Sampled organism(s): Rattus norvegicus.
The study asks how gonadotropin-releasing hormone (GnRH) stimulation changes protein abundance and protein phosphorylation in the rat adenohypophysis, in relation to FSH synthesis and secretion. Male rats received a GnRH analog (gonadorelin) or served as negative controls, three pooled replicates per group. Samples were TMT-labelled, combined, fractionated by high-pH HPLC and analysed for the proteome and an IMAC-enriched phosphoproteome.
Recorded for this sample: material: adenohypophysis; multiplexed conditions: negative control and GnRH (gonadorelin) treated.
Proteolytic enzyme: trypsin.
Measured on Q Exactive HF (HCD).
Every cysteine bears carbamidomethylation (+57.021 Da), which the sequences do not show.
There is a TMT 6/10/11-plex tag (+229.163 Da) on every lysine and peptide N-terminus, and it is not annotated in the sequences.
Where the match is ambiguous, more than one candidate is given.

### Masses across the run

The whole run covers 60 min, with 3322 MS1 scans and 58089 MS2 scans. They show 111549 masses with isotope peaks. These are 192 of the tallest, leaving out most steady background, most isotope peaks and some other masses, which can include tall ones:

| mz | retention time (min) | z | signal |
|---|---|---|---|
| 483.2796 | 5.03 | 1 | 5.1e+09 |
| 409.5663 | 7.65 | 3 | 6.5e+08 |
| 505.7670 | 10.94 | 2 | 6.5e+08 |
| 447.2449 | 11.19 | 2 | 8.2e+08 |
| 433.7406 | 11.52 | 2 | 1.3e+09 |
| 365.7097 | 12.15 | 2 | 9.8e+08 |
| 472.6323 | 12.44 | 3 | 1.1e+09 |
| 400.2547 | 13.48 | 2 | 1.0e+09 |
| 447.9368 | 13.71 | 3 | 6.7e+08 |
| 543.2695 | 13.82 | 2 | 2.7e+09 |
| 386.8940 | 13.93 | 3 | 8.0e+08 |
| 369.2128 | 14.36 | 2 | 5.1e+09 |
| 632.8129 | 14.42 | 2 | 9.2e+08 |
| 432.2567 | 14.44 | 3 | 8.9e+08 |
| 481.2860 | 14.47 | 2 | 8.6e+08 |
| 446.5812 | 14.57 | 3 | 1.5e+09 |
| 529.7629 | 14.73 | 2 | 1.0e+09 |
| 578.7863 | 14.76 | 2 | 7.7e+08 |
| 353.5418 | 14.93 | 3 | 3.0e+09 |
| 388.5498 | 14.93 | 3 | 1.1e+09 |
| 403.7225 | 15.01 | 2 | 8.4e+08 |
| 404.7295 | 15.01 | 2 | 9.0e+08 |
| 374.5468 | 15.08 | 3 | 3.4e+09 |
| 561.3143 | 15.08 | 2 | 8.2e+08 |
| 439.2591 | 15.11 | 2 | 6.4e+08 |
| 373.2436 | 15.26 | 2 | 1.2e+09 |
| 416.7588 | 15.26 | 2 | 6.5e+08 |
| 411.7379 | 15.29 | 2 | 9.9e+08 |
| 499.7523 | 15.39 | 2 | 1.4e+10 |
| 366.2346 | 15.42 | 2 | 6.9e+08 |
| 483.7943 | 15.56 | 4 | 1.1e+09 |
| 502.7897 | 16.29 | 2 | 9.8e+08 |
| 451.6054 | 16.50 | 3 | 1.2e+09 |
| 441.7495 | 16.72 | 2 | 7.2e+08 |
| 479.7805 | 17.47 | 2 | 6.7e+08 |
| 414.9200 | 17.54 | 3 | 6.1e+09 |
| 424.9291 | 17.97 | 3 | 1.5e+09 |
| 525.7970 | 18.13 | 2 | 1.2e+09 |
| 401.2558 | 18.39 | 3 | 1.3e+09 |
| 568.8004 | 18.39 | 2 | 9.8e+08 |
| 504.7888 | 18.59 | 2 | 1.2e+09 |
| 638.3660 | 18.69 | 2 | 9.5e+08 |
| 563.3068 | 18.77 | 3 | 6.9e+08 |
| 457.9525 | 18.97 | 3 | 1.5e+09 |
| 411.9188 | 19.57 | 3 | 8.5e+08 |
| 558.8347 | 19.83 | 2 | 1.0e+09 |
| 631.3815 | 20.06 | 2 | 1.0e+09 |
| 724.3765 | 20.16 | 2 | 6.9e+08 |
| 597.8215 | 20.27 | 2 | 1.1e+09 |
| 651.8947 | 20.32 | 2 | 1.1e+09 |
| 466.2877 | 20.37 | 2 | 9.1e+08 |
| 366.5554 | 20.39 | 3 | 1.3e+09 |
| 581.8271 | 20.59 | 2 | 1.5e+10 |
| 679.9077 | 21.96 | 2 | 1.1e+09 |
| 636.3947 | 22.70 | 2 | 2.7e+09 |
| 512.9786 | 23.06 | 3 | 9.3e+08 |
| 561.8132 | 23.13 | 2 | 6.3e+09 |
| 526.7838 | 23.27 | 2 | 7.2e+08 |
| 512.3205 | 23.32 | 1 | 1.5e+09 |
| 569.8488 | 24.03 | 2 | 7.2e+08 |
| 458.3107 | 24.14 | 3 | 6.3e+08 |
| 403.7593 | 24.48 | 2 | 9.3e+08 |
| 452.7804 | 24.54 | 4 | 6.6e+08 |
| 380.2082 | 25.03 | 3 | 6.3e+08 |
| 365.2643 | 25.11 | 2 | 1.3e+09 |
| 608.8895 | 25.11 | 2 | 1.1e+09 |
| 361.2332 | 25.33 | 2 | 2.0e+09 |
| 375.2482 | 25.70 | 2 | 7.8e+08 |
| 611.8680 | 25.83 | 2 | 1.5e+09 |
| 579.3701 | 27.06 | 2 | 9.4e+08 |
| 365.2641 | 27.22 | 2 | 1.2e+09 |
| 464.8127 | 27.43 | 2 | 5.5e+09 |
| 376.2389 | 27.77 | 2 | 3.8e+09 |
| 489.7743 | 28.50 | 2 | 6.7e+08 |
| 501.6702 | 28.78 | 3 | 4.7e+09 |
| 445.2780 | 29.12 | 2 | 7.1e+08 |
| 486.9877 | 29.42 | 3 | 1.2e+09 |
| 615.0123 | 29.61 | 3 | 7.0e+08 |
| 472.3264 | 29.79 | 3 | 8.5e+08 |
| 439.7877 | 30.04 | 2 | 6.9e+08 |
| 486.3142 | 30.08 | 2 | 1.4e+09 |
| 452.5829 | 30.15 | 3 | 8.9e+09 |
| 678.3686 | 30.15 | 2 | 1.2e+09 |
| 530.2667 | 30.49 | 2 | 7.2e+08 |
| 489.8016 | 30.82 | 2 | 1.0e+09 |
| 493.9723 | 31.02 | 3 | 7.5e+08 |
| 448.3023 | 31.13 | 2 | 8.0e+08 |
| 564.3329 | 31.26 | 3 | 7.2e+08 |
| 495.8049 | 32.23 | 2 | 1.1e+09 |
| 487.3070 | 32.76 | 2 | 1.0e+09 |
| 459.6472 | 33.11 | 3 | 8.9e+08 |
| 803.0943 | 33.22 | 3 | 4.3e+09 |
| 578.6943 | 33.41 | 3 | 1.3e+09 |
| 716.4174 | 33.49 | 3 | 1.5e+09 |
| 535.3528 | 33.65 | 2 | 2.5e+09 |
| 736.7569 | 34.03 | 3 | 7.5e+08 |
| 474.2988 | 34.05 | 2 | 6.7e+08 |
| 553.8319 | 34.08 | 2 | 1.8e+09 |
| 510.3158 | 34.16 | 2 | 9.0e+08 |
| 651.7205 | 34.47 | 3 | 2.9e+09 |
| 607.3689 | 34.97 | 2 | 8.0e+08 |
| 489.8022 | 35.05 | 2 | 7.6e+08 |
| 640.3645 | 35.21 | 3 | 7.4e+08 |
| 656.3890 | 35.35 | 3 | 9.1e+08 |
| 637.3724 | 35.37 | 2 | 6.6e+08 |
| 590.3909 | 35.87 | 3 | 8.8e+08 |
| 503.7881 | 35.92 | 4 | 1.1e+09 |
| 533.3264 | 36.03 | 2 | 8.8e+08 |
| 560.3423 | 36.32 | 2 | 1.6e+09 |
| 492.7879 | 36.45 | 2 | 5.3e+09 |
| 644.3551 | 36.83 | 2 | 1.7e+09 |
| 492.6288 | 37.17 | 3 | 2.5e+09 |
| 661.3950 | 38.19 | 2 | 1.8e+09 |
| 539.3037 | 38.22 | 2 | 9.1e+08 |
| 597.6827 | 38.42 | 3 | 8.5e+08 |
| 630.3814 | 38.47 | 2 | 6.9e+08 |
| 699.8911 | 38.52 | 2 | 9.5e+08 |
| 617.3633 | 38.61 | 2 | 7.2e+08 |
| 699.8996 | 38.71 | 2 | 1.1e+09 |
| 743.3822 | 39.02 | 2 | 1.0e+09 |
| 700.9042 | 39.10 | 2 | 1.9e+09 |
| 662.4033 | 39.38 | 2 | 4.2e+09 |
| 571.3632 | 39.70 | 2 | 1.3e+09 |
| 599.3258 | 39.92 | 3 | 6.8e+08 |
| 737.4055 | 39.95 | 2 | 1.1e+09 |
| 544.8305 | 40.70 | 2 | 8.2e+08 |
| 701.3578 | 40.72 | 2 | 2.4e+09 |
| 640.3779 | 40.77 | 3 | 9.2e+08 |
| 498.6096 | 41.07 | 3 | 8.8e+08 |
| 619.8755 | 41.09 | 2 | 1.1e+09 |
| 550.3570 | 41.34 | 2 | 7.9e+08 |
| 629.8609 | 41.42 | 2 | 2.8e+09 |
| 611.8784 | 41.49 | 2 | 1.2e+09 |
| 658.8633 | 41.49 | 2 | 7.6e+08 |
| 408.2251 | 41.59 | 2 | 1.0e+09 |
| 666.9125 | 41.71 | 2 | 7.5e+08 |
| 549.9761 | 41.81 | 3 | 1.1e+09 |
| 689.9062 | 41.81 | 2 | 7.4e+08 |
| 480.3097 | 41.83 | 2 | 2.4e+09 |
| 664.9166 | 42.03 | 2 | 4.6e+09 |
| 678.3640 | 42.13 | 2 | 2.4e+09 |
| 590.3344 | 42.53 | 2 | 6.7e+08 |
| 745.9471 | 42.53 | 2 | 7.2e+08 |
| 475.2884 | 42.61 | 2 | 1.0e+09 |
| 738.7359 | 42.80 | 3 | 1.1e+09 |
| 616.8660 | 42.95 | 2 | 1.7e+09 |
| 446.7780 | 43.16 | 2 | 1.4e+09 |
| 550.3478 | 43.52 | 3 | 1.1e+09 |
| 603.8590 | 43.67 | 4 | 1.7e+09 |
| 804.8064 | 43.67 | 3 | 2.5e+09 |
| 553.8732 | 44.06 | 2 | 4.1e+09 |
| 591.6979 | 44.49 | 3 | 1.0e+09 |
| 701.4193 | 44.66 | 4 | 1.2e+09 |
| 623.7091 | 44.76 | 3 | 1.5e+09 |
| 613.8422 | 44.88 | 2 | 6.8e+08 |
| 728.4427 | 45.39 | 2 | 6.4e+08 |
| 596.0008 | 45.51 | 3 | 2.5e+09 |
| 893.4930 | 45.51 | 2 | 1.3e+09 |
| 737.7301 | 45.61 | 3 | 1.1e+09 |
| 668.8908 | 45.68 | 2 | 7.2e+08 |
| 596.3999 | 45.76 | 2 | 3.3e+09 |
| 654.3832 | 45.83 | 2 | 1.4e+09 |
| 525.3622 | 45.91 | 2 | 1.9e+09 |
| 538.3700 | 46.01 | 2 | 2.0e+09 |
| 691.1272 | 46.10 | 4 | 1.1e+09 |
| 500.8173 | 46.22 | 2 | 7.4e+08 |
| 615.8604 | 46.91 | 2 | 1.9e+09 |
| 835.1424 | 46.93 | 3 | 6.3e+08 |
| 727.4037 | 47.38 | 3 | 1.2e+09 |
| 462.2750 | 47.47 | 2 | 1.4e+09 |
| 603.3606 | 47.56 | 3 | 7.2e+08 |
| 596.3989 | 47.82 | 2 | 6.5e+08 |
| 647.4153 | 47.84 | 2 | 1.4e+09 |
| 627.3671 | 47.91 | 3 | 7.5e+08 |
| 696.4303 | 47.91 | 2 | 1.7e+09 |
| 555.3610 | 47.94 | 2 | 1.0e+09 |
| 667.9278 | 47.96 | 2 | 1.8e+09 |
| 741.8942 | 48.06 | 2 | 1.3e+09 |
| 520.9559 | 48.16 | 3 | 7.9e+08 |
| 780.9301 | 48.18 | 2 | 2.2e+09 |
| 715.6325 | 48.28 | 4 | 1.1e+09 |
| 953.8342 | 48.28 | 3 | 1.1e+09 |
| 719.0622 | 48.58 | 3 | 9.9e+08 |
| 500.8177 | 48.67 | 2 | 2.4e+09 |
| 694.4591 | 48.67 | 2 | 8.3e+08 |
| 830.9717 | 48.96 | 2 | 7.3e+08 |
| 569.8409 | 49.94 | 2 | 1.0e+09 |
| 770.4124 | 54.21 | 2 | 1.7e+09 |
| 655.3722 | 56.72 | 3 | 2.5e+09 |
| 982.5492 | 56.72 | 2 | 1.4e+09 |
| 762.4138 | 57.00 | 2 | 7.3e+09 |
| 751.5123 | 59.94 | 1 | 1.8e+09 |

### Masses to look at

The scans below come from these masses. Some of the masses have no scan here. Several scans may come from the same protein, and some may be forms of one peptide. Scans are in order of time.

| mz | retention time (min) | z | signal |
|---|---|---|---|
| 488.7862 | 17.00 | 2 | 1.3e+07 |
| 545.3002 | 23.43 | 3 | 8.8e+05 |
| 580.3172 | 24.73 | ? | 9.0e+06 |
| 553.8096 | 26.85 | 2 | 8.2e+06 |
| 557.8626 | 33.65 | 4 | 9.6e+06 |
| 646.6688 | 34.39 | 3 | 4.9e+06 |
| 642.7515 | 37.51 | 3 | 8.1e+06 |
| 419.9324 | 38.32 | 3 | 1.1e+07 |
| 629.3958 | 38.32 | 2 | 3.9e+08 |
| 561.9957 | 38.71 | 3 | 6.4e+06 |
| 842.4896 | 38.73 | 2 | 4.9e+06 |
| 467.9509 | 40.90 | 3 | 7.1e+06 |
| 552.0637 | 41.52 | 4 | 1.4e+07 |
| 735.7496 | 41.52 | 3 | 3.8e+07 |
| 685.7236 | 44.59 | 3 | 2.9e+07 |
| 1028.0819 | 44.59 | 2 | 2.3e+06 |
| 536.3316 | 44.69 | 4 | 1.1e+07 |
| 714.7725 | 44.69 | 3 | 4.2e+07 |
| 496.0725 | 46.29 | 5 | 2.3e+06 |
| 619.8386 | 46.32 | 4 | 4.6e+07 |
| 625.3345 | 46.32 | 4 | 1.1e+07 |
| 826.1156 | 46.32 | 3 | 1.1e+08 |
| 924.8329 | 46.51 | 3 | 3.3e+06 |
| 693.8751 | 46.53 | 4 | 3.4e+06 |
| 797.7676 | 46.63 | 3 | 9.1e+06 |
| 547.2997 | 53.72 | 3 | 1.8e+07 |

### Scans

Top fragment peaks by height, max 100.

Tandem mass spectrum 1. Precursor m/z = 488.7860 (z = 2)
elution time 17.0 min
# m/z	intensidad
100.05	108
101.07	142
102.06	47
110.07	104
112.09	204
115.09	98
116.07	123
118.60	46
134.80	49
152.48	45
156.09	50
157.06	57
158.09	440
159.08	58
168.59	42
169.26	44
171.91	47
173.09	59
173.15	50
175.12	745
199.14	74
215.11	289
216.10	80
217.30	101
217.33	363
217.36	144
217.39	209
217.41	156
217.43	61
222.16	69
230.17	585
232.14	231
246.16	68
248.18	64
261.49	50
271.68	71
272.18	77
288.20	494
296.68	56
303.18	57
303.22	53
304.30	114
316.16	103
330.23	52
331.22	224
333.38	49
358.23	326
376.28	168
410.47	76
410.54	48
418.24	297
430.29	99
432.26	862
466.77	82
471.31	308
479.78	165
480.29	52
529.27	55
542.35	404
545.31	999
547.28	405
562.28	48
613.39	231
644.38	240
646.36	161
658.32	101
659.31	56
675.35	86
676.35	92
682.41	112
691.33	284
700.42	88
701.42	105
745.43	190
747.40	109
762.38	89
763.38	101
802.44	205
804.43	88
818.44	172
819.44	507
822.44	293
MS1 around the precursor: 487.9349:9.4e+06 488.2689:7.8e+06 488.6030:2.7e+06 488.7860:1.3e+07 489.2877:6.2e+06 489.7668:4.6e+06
Match: TVDVTGR, probability 98%
Protein: AHNAK nucleoprotein (Ahnak, A0ABK0LFP9)
Fragment annotation: 545.31: b3, 432.26: y4, 175.12: y1, 230.17: cleaved tag, 158.09: y1-NH3, 547.28: y5, 215.11: y2-NH3, 644.38: b4, 232.14: y2, 331.22: b1, 112.09: imm R-NH3, 745.43: b5, 479.78: parent-H2O++, 646.36: y6, 316.16: y3-NH3, 430.29: b2, 529.27: y5-H2O, 303.22: a1

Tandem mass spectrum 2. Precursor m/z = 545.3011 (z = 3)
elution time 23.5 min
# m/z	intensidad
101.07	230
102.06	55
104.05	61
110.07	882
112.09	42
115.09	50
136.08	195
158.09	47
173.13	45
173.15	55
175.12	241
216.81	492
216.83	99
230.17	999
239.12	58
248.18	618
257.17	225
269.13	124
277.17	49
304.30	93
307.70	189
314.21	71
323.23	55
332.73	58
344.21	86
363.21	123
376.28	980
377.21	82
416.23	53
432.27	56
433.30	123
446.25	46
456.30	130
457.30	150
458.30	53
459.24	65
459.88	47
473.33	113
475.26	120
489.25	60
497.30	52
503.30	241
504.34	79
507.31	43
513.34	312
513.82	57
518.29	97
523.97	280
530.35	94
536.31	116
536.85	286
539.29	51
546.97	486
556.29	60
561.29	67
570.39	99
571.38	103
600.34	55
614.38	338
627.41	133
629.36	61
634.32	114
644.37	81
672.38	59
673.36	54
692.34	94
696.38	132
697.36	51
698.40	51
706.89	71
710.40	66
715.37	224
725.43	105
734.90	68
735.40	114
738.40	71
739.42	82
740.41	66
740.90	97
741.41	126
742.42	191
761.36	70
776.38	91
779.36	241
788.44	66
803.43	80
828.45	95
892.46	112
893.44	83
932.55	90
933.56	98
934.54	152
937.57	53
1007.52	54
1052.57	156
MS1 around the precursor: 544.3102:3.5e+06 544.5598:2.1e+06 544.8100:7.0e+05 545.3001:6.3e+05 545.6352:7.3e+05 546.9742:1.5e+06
Match: M[Oxidation]PSMSIQTHK, probability 99%
Protein: AHNAK nucleoprotein (Ahnak, A0ABK0LFP9)
Fragment annotation: 230.17: cleaved tag, 376.28: y1, 110.07: imm H, 614.38: y3, 513.34: y2, 523.97: parent-CH4SO+++, 779.36: b5, 101.07: imm Q, 257.17: y2++, 715.37: b5-CH4SO, 307.70: y3++, 363.21: y4-NH3++, 892.46: b6, 725.43: y4-NH3, 828.45: b6-CH4SO, 692.34: b4, 377.21: b1, 761.36: b5-H2O, 561.29: b3, 104.05: imm M, 539.29: parent-H2O+++

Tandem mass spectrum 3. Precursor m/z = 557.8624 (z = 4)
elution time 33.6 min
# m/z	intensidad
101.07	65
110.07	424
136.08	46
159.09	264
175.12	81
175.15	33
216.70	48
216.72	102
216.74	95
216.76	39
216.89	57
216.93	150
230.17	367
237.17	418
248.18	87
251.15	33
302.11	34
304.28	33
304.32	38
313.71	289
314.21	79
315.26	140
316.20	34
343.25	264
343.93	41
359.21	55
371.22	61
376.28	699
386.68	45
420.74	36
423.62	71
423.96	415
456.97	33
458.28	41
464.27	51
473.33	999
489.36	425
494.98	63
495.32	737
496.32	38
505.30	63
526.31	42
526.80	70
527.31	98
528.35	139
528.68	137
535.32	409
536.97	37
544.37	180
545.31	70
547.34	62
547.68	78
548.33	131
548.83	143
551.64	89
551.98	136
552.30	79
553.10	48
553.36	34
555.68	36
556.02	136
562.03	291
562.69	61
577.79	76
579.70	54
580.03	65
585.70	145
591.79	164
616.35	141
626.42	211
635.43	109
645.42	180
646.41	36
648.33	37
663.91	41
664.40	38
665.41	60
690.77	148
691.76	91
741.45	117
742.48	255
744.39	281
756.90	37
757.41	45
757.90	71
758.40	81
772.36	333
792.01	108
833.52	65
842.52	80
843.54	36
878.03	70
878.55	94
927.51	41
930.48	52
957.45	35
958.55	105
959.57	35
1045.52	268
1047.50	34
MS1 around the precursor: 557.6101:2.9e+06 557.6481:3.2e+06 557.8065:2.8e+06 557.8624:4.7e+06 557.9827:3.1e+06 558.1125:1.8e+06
Match: LKKPDVDVTAPK as its M+1 isotope, probability 99%
Protein: AHNAK nucleoprotein (Ahnak, A0ABK0LFP9)
Fragment annotation: 473.33: y2, 495.32: b7+++, 376.28: y1, 237.17: y2++, 423.96: b5+++, 230.17: cleaved tag, 562.03: b9+++, 343.25: b1, 742.48: b7++, 626.42: b5-H2O++, 544.37: y3, 645.42: y4, 585.70: b10+++, 315.26: a1, 528.35: b8+++, 635.43: b5++, 792.01: b8++, 553.10: parent-H2O++++, 553.36: parent-NH3++++

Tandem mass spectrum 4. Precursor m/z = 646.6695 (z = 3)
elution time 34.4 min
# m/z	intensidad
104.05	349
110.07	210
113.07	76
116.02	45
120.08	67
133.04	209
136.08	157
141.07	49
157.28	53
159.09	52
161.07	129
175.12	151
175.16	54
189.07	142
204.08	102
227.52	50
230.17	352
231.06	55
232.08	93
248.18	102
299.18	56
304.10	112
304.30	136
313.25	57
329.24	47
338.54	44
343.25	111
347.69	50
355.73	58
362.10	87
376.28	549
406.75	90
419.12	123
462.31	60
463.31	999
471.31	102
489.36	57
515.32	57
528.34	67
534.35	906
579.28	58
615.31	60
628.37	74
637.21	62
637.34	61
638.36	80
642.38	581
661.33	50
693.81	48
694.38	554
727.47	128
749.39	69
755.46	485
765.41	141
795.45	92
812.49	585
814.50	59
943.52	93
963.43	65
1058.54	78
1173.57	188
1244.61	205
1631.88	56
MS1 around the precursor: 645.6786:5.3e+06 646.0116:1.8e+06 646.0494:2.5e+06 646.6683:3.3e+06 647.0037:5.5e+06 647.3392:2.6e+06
Match: LQGNIGMDDACASK, probability 99%
Protein: AHNAK nucleoprotein (Ahnak, A0ABK0LFP9)
Fragment annotation: 463.31: y2, 534.35: y3, 812.49: b6, 642.38: b4, 694.38: y4, 376.28: y1, 755.46: b5, 230.17: cleaved tag, 104.05: imm M, 133.04: imm C(cam), 1244.61: b10, 1173.57: b9, 189.07: internal GM, 765.41: y5, 161.07: internal GM-CO, 727.47: a5, 419.12: internal GMDD, 343.25: b1, 204.08: internal AC-CO, 471.31: b2, 232.08: internal AC, 943.52: b7, 795.45: b6-NH3, 362.10: internal MDD, 1058.54: b8, 528.34: b3, 231.06: internal DD, 347.69: y4++

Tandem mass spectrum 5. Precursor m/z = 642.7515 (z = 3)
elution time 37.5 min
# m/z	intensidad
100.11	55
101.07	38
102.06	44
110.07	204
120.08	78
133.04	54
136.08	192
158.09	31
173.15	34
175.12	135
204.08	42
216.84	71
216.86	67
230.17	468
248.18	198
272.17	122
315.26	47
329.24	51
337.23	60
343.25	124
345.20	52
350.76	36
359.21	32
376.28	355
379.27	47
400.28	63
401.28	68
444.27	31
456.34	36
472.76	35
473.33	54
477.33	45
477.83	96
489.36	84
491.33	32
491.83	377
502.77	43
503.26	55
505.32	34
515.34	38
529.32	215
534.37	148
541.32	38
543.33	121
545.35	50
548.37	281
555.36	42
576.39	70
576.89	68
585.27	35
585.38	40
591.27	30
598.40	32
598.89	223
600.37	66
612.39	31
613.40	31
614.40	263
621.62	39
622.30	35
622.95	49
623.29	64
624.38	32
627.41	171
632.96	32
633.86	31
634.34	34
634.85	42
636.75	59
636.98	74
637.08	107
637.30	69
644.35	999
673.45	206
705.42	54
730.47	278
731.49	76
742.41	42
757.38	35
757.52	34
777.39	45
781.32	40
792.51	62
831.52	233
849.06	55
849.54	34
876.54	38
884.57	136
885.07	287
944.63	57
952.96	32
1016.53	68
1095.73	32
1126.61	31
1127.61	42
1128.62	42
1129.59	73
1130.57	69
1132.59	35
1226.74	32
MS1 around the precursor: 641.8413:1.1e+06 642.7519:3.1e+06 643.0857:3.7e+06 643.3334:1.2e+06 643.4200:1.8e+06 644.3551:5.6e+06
Match: LKGPQITGPSLK, probability 99%
Protein: AHNAK nucleoprotein (Ahnak, A0ABK0LFP9)
Fragment annotation: 230.17: cleaved tag, 491.83: b5++, 376.28: y1, 548.37: b6++, 730.47: y5, 831.52: y6, 598.89: b7++, 673.45: y4, 627.41: b8++, 343.25: b1, 637.08: parent-NH3+++, 489.36: y2, 576.39: y3, 792.51: y11++, 337.23: y4++, 636.75: parent-H2O+++, 315.26: a1, 379.27: b3++, 101.07: imm Q, 350.76: b2++, 1226.74: y10, 1095.73: b6

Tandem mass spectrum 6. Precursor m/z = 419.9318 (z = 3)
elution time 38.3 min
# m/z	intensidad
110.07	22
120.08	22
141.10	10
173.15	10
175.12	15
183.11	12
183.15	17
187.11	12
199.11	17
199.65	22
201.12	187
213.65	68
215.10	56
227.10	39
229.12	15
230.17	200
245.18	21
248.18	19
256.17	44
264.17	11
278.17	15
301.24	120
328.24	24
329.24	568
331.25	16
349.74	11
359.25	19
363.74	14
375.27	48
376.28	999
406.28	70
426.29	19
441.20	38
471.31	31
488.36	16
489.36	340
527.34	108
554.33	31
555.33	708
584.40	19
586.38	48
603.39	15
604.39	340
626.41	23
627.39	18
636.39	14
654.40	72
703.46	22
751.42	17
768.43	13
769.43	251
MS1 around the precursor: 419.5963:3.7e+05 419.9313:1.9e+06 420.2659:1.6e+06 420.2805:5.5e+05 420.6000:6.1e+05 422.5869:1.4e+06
Match: VPEVDIK, probability 99%
Protein: AHNAK nucleoprotein (Ahnak, A0ABK0LFP9)
Fragment annotation: 376.28: y1, 555.33: b3, 329.24: b1, 489.36: y2, 604.39: y3, 769.43: b5, 230.17: cleaved tag, 201.12: internal EV-CO, 301.24: a1, 527.34: a3, 654.40: b4, 215.10: internal VD, 586.38: y3-H2O, 227.10: internal PE, 441.20: internal PEVD, 626.41: a4, 703.46: y4, 245.18: y2++, 359.25: y1-NH3, 426.29: b2, 751.42: b5-H2O, 199.11: internal PE-CO, 278.17: y5+++, 229.12: internal EV, 636.39: b4-H2O, 187.11: internal VD-CO

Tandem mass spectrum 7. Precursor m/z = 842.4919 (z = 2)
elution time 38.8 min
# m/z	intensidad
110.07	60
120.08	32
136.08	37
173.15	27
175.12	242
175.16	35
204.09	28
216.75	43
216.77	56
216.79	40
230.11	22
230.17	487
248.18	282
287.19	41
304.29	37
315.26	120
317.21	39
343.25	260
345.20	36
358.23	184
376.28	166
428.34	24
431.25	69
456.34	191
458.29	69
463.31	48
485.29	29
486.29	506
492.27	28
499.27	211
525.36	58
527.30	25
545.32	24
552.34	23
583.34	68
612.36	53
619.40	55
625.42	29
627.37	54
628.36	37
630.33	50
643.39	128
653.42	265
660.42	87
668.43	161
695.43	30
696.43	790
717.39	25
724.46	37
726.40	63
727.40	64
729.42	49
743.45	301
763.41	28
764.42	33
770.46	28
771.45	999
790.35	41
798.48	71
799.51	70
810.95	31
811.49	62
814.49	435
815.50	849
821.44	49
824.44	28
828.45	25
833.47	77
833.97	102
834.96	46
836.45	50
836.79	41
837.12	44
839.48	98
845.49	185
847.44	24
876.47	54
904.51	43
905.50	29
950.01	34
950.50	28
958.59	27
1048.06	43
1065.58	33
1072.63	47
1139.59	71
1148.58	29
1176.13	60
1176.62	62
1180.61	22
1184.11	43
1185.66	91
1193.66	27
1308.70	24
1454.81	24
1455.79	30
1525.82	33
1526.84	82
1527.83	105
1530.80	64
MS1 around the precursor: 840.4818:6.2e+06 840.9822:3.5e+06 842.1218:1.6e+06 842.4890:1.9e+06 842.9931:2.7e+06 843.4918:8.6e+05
Match: GPDINLPEGSVK, probability 90%
Protein: AHNAK nucleoprotein (Ahnak, A0ABK0LFP9)
Fragment annotation: 230.17: cleaved tag, 499.27: b3, 845.49: y6, 376.28: y1, 833.97: parent-NH3++, 839.48: b6, 726.40: b5, 811.49: a6, 619.40: y4, 612.36: b4, 1072.63: y8, 287.19: b1, 1065.58: b8, 958.59: y7, 1308.70: b11

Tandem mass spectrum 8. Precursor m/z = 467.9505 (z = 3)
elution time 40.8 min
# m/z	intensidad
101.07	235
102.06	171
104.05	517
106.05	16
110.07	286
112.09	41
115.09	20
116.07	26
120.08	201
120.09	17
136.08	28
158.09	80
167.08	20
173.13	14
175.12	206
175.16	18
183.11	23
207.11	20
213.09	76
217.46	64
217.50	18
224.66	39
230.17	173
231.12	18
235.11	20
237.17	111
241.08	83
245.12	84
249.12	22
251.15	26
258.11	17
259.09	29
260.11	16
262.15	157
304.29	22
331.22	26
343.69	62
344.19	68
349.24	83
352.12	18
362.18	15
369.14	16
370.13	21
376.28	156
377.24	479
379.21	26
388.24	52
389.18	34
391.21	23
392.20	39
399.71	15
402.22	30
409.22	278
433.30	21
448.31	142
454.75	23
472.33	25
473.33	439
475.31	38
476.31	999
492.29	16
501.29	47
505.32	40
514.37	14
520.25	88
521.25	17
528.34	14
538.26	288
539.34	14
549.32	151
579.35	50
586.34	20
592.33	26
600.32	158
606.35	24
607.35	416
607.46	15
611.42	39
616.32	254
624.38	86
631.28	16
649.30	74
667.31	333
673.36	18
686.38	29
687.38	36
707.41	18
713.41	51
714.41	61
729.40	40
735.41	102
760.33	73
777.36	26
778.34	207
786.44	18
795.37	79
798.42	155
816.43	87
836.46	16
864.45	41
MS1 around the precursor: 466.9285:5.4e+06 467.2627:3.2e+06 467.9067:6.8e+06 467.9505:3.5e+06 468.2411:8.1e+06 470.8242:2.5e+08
Match: GDVDLSLPK, probability 50%; GDVDISLPK, probability 50%
Protein: AHNAK nucleoprotein (Ahnak, A0ABK0LFP9)
Fragment annotation under the best match: 473.33: y2, 616.32: b4, 230.17: cleaved tag, 376.28: y1, 798.42: b6-H2O, 237.17: y2++, 816.43: b6, 501.29: b3, 729.40: b5, 402.22: b2
Likely interfering peptide: FVMQEEFSR/3 at m/z 467.91, with 175.12: y1, 262.15: y2, 409.22: y3, 476.31: b2, 538.26: y4, 607.35: b3, 667.31: y5, 735.41: b4, 795.37: y6, 864.45: b5

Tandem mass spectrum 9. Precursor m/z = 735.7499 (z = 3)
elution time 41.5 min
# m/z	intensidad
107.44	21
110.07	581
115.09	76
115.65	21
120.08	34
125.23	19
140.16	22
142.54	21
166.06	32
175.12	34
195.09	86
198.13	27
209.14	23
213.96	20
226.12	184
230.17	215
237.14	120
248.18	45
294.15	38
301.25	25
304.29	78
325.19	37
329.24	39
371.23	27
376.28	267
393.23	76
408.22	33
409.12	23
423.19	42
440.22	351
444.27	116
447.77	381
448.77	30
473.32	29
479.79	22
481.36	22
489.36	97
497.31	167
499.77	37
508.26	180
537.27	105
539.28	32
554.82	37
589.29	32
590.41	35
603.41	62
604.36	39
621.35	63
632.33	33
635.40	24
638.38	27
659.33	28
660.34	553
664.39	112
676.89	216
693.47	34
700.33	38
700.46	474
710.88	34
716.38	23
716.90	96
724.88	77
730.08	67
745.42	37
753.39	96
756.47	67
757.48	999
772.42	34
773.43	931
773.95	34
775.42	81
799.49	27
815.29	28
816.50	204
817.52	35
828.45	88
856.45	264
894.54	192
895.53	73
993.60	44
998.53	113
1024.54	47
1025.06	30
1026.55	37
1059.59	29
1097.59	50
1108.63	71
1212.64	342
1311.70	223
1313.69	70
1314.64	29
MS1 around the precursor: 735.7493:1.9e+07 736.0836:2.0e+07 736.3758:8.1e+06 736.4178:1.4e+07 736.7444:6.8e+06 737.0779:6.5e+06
Match: VDTDIPQVDVHGPNLK, probability 99%
Protein: AHNAK nucleoprotein (Ahnak, A0ABK0LFP9)
Fragment annotation: 757.48: y5, 773.43: b5, 110.07: imm H, 660.34: b4, 700.46: y4, 447.77: y6++, 440.22: internal PQVD, 1212.64: b9, 376.28: y1, 1311.70: b10, 230.17: cleaved tag, 894.54: y6, 226.12: internal PQ, 497.31: y7++, 237.14: internal VH, 444.27: b2, 998.53: b7, 489.36: y2, 716.90: y11++, 753.39: b12++, 195.09: internal HG, 724.88: b11++, 1108.63: y8, 730.08: parent-NH3+++, 603.41: y3, 1097.59: b8, 993.60: y7, 604.36: y9++, 329.24: b1, 294.15: internal VHG, 325.19: internal PQV, 554.82: y8++, 198.13: internal PQ-CO, 301.25: a1, 716.38: b11-NH3++, 209.14: internal VH-CO

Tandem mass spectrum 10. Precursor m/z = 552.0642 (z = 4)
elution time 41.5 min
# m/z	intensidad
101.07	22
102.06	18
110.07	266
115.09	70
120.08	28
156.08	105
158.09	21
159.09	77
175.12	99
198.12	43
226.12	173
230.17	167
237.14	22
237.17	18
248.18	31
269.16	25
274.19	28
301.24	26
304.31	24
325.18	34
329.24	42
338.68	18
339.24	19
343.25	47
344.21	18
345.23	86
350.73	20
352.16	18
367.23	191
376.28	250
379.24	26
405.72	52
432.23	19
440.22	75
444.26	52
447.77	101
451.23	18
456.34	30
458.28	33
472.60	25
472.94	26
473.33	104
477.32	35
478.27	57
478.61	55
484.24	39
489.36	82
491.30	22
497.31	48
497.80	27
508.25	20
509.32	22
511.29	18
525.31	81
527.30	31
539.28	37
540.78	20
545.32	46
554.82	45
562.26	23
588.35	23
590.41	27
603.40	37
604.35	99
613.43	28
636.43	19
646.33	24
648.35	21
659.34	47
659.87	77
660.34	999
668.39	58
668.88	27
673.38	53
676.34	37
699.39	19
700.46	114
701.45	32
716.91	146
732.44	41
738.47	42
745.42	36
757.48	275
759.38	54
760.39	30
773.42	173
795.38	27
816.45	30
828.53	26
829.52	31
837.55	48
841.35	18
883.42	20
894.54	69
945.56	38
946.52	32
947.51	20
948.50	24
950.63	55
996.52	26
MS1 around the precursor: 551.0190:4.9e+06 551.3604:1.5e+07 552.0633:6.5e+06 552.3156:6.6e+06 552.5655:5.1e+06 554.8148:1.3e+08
Same neutral mass as scan 9, at another charge and at about the same time. The peaks in common include that scan's y4, y5, y6, y6++, y7++, y8++, y9++ and y11++.
Match: VDTDIPQVDVHGPNLK, probability 99%
Protein: AHNAK nucleoprotein (Ahnak, A0ABK0LFP9)
Fragment annotation: 660.34: b4, 757.48: y5, 110.07: imm H, 376.28: y1, 226.12: internal PQ, 773.42: b5, 230.17: cleaved tag, 716.91: y11++, 700.46: y4, 447.77: y6++, 604.35: y9++, 489.36: y2, 659.87: y10-NH3++, 440.22: internal PQVD, 894.54: y6, 668.39: y10++, 478.27: y11+++, 444.26: b2, 497.31: y7++, 545.32: b3, 554.82: y8++, 198.12: internal PQ-CO, 329.24: b1, 603.40: y3, 539.28: internal PQVDV, 325.18: internal PQV, 527.30: b3-H2O, 379.24: y5++, 301.24: a1, 101.07: imm Q, 237.14: internal VH, 350.73: y4++, 352.16: internal DVH, 451.23: internal VDVH

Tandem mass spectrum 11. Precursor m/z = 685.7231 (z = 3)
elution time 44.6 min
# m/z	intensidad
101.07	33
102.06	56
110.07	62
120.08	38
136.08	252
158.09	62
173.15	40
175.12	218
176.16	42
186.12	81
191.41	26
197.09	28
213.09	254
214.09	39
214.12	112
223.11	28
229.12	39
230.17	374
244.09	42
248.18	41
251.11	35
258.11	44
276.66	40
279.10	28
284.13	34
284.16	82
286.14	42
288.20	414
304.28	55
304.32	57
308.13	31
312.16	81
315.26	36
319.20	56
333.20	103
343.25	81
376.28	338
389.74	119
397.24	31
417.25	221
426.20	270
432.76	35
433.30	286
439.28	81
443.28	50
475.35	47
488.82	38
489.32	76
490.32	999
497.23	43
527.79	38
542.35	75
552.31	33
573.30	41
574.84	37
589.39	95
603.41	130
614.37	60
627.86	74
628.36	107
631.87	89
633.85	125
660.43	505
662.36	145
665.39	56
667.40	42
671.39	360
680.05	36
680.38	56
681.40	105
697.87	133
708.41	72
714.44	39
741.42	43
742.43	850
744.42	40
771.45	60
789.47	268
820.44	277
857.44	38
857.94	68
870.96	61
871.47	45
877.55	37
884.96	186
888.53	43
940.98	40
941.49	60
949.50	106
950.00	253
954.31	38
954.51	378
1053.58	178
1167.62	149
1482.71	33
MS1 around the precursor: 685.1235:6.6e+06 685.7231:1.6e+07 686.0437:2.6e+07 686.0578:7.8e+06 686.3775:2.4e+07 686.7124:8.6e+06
Match: VNVEAPDVNVEGLGGK, probability 99%
Protein: AHNAK nucleoprotein (Ahnak, A0ABK0LFP9)
Fragment annotation: 490.32: y3, 742.43: b5, 660.43: y5, 954.51: b7, 230.17: cleaved tag, 671.39: b4, 376.28: y1, 433.30: y2, 426.20: internal PDVN, 789.47: y6, 213.09: internal PD, 1053.58: b8, 1167.62: b9, 603.41: y4, 214.12: internal NV, 186.12: internal NV-CO, 312.16: internal PDV, 542.35: b3, 771.45: y6-H2O, 680.38: parent-NH3+++ iso1, 102.06: imm E, 443.28: b2, 888.53: y7, 286.14: internal VEG, 714.44: a5, 229.12: internal VE, 680.05: parent-NH3+++, 284.13: internal APD
Likely interfering peptide: GAHGIIVVYDVTDQESYANVK/4 at m/z 684.87, with 475.35: y2, 552.31: b4, 589.39: y3, 665.39: b5, 877.55: b7

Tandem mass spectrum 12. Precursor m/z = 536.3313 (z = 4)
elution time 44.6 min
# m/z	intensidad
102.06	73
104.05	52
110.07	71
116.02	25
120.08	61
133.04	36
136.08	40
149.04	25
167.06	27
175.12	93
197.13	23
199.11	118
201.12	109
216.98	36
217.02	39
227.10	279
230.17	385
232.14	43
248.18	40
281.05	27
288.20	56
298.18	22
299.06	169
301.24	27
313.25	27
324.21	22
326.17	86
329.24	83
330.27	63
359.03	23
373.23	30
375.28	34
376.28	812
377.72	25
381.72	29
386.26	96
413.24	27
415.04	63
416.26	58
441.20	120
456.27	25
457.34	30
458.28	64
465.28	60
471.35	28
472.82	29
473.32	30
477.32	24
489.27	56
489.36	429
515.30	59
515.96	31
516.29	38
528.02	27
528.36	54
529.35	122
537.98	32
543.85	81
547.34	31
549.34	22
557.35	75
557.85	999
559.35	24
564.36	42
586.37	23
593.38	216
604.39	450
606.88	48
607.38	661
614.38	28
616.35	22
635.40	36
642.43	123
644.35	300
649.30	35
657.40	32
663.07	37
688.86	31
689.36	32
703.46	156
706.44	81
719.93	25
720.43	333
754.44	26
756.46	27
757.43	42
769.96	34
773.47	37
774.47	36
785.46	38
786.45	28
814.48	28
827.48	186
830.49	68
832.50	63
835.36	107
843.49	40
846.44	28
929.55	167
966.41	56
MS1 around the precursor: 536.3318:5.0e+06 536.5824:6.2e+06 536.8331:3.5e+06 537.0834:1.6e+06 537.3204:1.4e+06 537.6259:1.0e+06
Compared with scan 6, the neutral mass is about 884.52 Da heavier. The peaks in common include scan 6's b1, y1, y2, y3 and y4.
Match: VEGEIKVPEVDIK, probability 99%
Protein: AHNAK nucleoprotein (Ahnak, A0ABK0LFP9)
Fragment annotation: 557.85: b6++, 376.28: y1, 607.38: b7++, 604.39: y3, 489.36: y2, 230.17: cleaved tag, 720.43: b9++, 644.35: b4, 227.10: internal PE, 827.48: b11++, 929.55: y6, 703.46: y4, 441.20: internal PEVD, 199.11: internal PE-CO, 326.17: internal VPE, 329.24: b1, 102.06: imm E, 458.28: b2, 832.50: y5, 465.28: y6++, 515.30: b3, 757.43: b5, 769.96: b10++, 457.34: internal KV, 471.35: y2-H2O, 814.48: y5-H2O, 301.24: a1, 456.27: y6-H2O++, 586.37: y3-H2O, 197.13: internal VP, 616.35: a4

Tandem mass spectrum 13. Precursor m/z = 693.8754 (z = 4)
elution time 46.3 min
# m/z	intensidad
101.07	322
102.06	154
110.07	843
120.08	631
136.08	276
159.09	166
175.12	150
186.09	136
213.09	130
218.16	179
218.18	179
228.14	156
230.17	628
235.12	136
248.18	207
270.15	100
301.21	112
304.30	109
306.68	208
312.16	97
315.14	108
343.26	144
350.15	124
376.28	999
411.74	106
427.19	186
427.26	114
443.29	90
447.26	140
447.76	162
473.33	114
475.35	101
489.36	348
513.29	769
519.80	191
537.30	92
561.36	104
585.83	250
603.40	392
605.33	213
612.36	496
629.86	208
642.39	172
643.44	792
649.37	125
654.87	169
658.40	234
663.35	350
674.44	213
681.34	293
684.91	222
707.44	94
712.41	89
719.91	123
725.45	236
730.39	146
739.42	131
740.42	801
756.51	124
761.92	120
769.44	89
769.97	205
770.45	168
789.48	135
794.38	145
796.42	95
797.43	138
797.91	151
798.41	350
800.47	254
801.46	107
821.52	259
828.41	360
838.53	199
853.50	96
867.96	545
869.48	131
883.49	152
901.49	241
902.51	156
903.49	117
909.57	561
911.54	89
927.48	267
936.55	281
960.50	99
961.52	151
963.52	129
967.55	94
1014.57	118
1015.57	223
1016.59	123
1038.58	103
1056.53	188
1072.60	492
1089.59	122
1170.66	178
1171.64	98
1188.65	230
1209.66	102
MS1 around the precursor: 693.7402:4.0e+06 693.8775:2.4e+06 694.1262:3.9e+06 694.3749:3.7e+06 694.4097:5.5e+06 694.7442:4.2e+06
Match: APDVQLNAPDVDVHGPEWNLK, probability 99%
Protein: a variant or close relative of AHNAK nucleoprotein (Ahnak, A0ABK0LFP9)
Fragment annotation: 376.28: y1, 110.07: imm H, 740.42: b5, 513.29: b3, 230.17: cleaved tag, 867.96: y13++, 612.36: b4, 1072.60: y7, 603.40: y3, 489.36: y2, 101.07: imm Q, 1015.57: y6, 605.33: y8++, 427.19: internal PDVD, 654.87: y9++, 159.09: imm W, 102.06: imm E, 789.48: y4, 761.92: y11++, 301.21: b1, 1038.58: b8, 1209.66: y8, 960.50: y15++, 312.16: internal PDV, 853.50: b6, 967.55: b7

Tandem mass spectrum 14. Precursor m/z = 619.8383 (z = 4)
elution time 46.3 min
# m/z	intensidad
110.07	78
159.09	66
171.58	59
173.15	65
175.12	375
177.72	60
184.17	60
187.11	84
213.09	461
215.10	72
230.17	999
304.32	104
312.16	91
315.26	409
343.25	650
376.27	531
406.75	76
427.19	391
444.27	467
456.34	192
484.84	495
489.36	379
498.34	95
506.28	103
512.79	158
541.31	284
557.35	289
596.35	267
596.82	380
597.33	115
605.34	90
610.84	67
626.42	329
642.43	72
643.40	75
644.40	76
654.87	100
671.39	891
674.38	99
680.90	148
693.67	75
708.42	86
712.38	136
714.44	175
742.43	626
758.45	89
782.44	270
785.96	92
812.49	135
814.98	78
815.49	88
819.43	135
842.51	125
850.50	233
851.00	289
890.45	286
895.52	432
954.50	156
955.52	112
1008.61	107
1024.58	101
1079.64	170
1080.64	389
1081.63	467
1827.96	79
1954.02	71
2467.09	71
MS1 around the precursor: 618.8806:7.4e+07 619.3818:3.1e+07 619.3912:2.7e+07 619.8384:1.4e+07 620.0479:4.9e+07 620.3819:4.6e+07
Match: VDINAPDVDVQGPDWHLK, probability 99%
Protein: AHNAK nucleoprotein (Ahnak, A0ABK0LFP9)
Fragment annotation: 230.17: cleaved tag, 671.39: b4, 742.43: b5, 376.27: y1, 444.27: b2, 427.19: internal PDVD, 596.82: y8-NH3++, 489.36: y2, 626.42: y3, 557.35: b3, 541.31: y7++, 714.44: a5, 512.79: y6++, 954.50: b7, 712.38: y10++, 819.43: y12++, 812.49: y4, 1024.58: y6, 654.87: y9++, 312.16: internal PDV, 605.34: y8++, 110.07: imm H, 406.75: y4++, 159.09: imm W

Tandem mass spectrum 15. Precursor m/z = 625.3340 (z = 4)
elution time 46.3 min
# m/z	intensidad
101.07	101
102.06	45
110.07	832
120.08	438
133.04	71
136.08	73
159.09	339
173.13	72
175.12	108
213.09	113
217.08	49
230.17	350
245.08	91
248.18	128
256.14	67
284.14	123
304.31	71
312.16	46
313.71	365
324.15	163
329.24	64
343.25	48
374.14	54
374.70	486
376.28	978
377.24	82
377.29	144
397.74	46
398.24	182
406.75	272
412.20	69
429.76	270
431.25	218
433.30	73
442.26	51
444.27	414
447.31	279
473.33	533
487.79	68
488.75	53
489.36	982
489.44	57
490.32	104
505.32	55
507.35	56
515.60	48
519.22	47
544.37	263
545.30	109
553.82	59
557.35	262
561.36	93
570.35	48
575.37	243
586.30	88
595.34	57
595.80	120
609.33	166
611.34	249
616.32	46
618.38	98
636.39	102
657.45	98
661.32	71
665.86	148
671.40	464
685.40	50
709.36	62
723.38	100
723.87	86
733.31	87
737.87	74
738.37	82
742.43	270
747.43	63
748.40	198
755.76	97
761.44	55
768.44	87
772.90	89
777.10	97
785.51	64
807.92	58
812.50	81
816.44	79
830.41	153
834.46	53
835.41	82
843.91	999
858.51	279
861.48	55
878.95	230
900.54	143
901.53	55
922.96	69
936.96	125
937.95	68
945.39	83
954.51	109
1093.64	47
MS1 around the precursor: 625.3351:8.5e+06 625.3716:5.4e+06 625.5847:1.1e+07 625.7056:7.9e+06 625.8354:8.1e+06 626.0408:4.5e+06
Match: unidentified

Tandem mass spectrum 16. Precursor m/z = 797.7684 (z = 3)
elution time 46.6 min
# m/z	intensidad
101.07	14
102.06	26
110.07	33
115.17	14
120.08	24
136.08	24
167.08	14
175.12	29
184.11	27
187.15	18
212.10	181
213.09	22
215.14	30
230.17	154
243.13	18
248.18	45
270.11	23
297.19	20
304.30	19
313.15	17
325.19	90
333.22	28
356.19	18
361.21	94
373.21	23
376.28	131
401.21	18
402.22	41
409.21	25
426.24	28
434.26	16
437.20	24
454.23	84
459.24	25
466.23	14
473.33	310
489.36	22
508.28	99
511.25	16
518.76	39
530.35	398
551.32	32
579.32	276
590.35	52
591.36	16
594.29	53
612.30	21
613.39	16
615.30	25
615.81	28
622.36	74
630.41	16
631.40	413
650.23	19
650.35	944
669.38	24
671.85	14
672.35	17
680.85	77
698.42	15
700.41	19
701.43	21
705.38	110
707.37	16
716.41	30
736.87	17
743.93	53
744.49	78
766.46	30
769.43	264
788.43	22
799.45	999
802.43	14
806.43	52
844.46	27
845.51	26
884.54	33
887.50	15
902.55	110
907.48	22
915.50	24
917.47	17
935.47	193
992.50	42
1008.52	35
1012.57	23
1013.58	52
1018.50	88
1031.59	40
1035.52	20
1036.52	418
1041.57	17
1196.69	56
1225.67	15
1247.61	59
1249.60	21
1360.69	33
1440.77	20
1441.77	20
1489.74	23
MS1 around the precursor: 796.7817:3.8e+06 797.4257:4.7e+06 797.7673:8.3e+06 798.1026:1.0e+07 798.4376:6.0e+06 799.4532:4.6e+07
Match: GFGVDTETPNLEGTLTGPK, probability 99%
Protein: AHNAK nucleoprotein (Ahnak, A0ABK0LFP9)
Fragment annotation: 1036.52: b8, 631.40: y4, 530.35: y3, 473.33: y2, 935.47: b7, 230.17: cleaved tag, 376.28: y1, 705.38: b5, 902.55: y7, 325.19: internal PNL, 1018.50: b8-H2O, 454.23: internal PNLE, 1247.61: b10, 590.35: b4, 806.43: b6, 1013.58: y8-H2O, 1031.59: y8, 1008.52: a8, 884.54: y7-H2O, 1360.69: b11, 102.06: imm E, 120.08: imm F, 1489.74: b12, 907.48: a7, 612.30: internal PNLEGT, 313.15: internal TPN, 613.39: y4-H2O, 434.26: b2

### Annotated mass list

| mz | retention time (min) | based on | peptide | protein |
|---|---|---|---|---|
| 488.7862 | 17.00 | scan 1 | TVDVTGR | Ahnak |
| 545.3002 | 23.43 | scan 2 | M[Oxidation]PSMSIQTHK | Ahnak |
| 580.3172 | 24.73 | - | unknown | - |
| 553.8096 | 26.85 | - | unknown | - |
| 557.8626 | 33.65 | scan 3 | LKKPDVDVTAPK as its M+1 isotope | Ahnak |
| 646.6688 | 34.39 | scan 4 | LQGNIGMDDACASK | Ahnak |
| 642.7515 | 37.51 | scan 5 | LKGPQITGPSLK | Ahnak |
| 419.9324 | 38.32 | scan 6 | VPEVDIK | Ahnak |
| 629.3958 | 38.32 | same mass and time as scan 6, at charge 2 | VPEVDIK | Ahnak |
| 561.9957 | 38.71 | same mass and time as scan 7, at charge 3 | GPDINLPEGSVK | Ahnak |
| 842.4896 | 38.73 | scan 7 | GPDINLPEGSVK | Ahnak |
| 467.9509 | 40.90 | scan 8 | GDVDLSLPK (I or L uncertain) | Ahnak |
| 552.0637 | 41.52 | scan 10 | VDTDIPQVDVHGPNLK | Ahnak |
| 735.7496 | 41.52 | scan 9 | VDTDIPQVDVHGPNLK | Ahnak |
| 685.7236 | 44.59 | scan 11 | VNVEAPDVNVEGLGGK | Ahnak |
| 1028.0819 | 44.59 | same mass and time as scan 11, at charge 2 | VNVEAPDVNVEGLGGK | Ahnak |
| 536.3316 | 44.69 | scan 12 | VEGEIKVPEVDIK | Ahnak |
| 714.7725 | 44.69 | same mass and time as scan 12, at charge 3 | VEGEIKVPEVDIK | Ahnak |
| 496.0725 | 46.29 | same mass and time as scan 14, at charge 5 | VDINAPDVDVQGPDWHLK | Ahnak |
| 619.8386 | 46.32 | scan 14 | VDINAPDVDVQGPDWHLK | Ahnak |
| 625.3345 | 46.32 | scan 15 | unknown | - |
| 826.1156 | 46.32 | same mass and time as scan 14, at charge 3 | VDINAPDVDVQGPDWHLK | Ahnak |
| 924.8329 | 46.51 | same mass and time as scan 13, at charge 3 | APDVQLNAPDVDVHGPEWNLK | a variant or close relative of Ahnak |
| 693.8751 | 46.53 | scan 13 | APDVQLNAPDVDVHGPEWNLK | a variant or close relative of Ahnak |
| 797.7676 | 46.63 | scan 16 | GFGVDTETPNLEGTLTGPK | Ahnak |
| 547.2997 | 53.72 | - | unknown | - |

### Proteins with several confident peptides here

- Scans 1, 2, 3, 4, 5, 6, 7, 8, 9, 10, 11, 12, 13, 14 and 16: 14 peptides of AHNAK nucleoprotein (Ahnak, A0ABK0LFP9) or of its close relatives.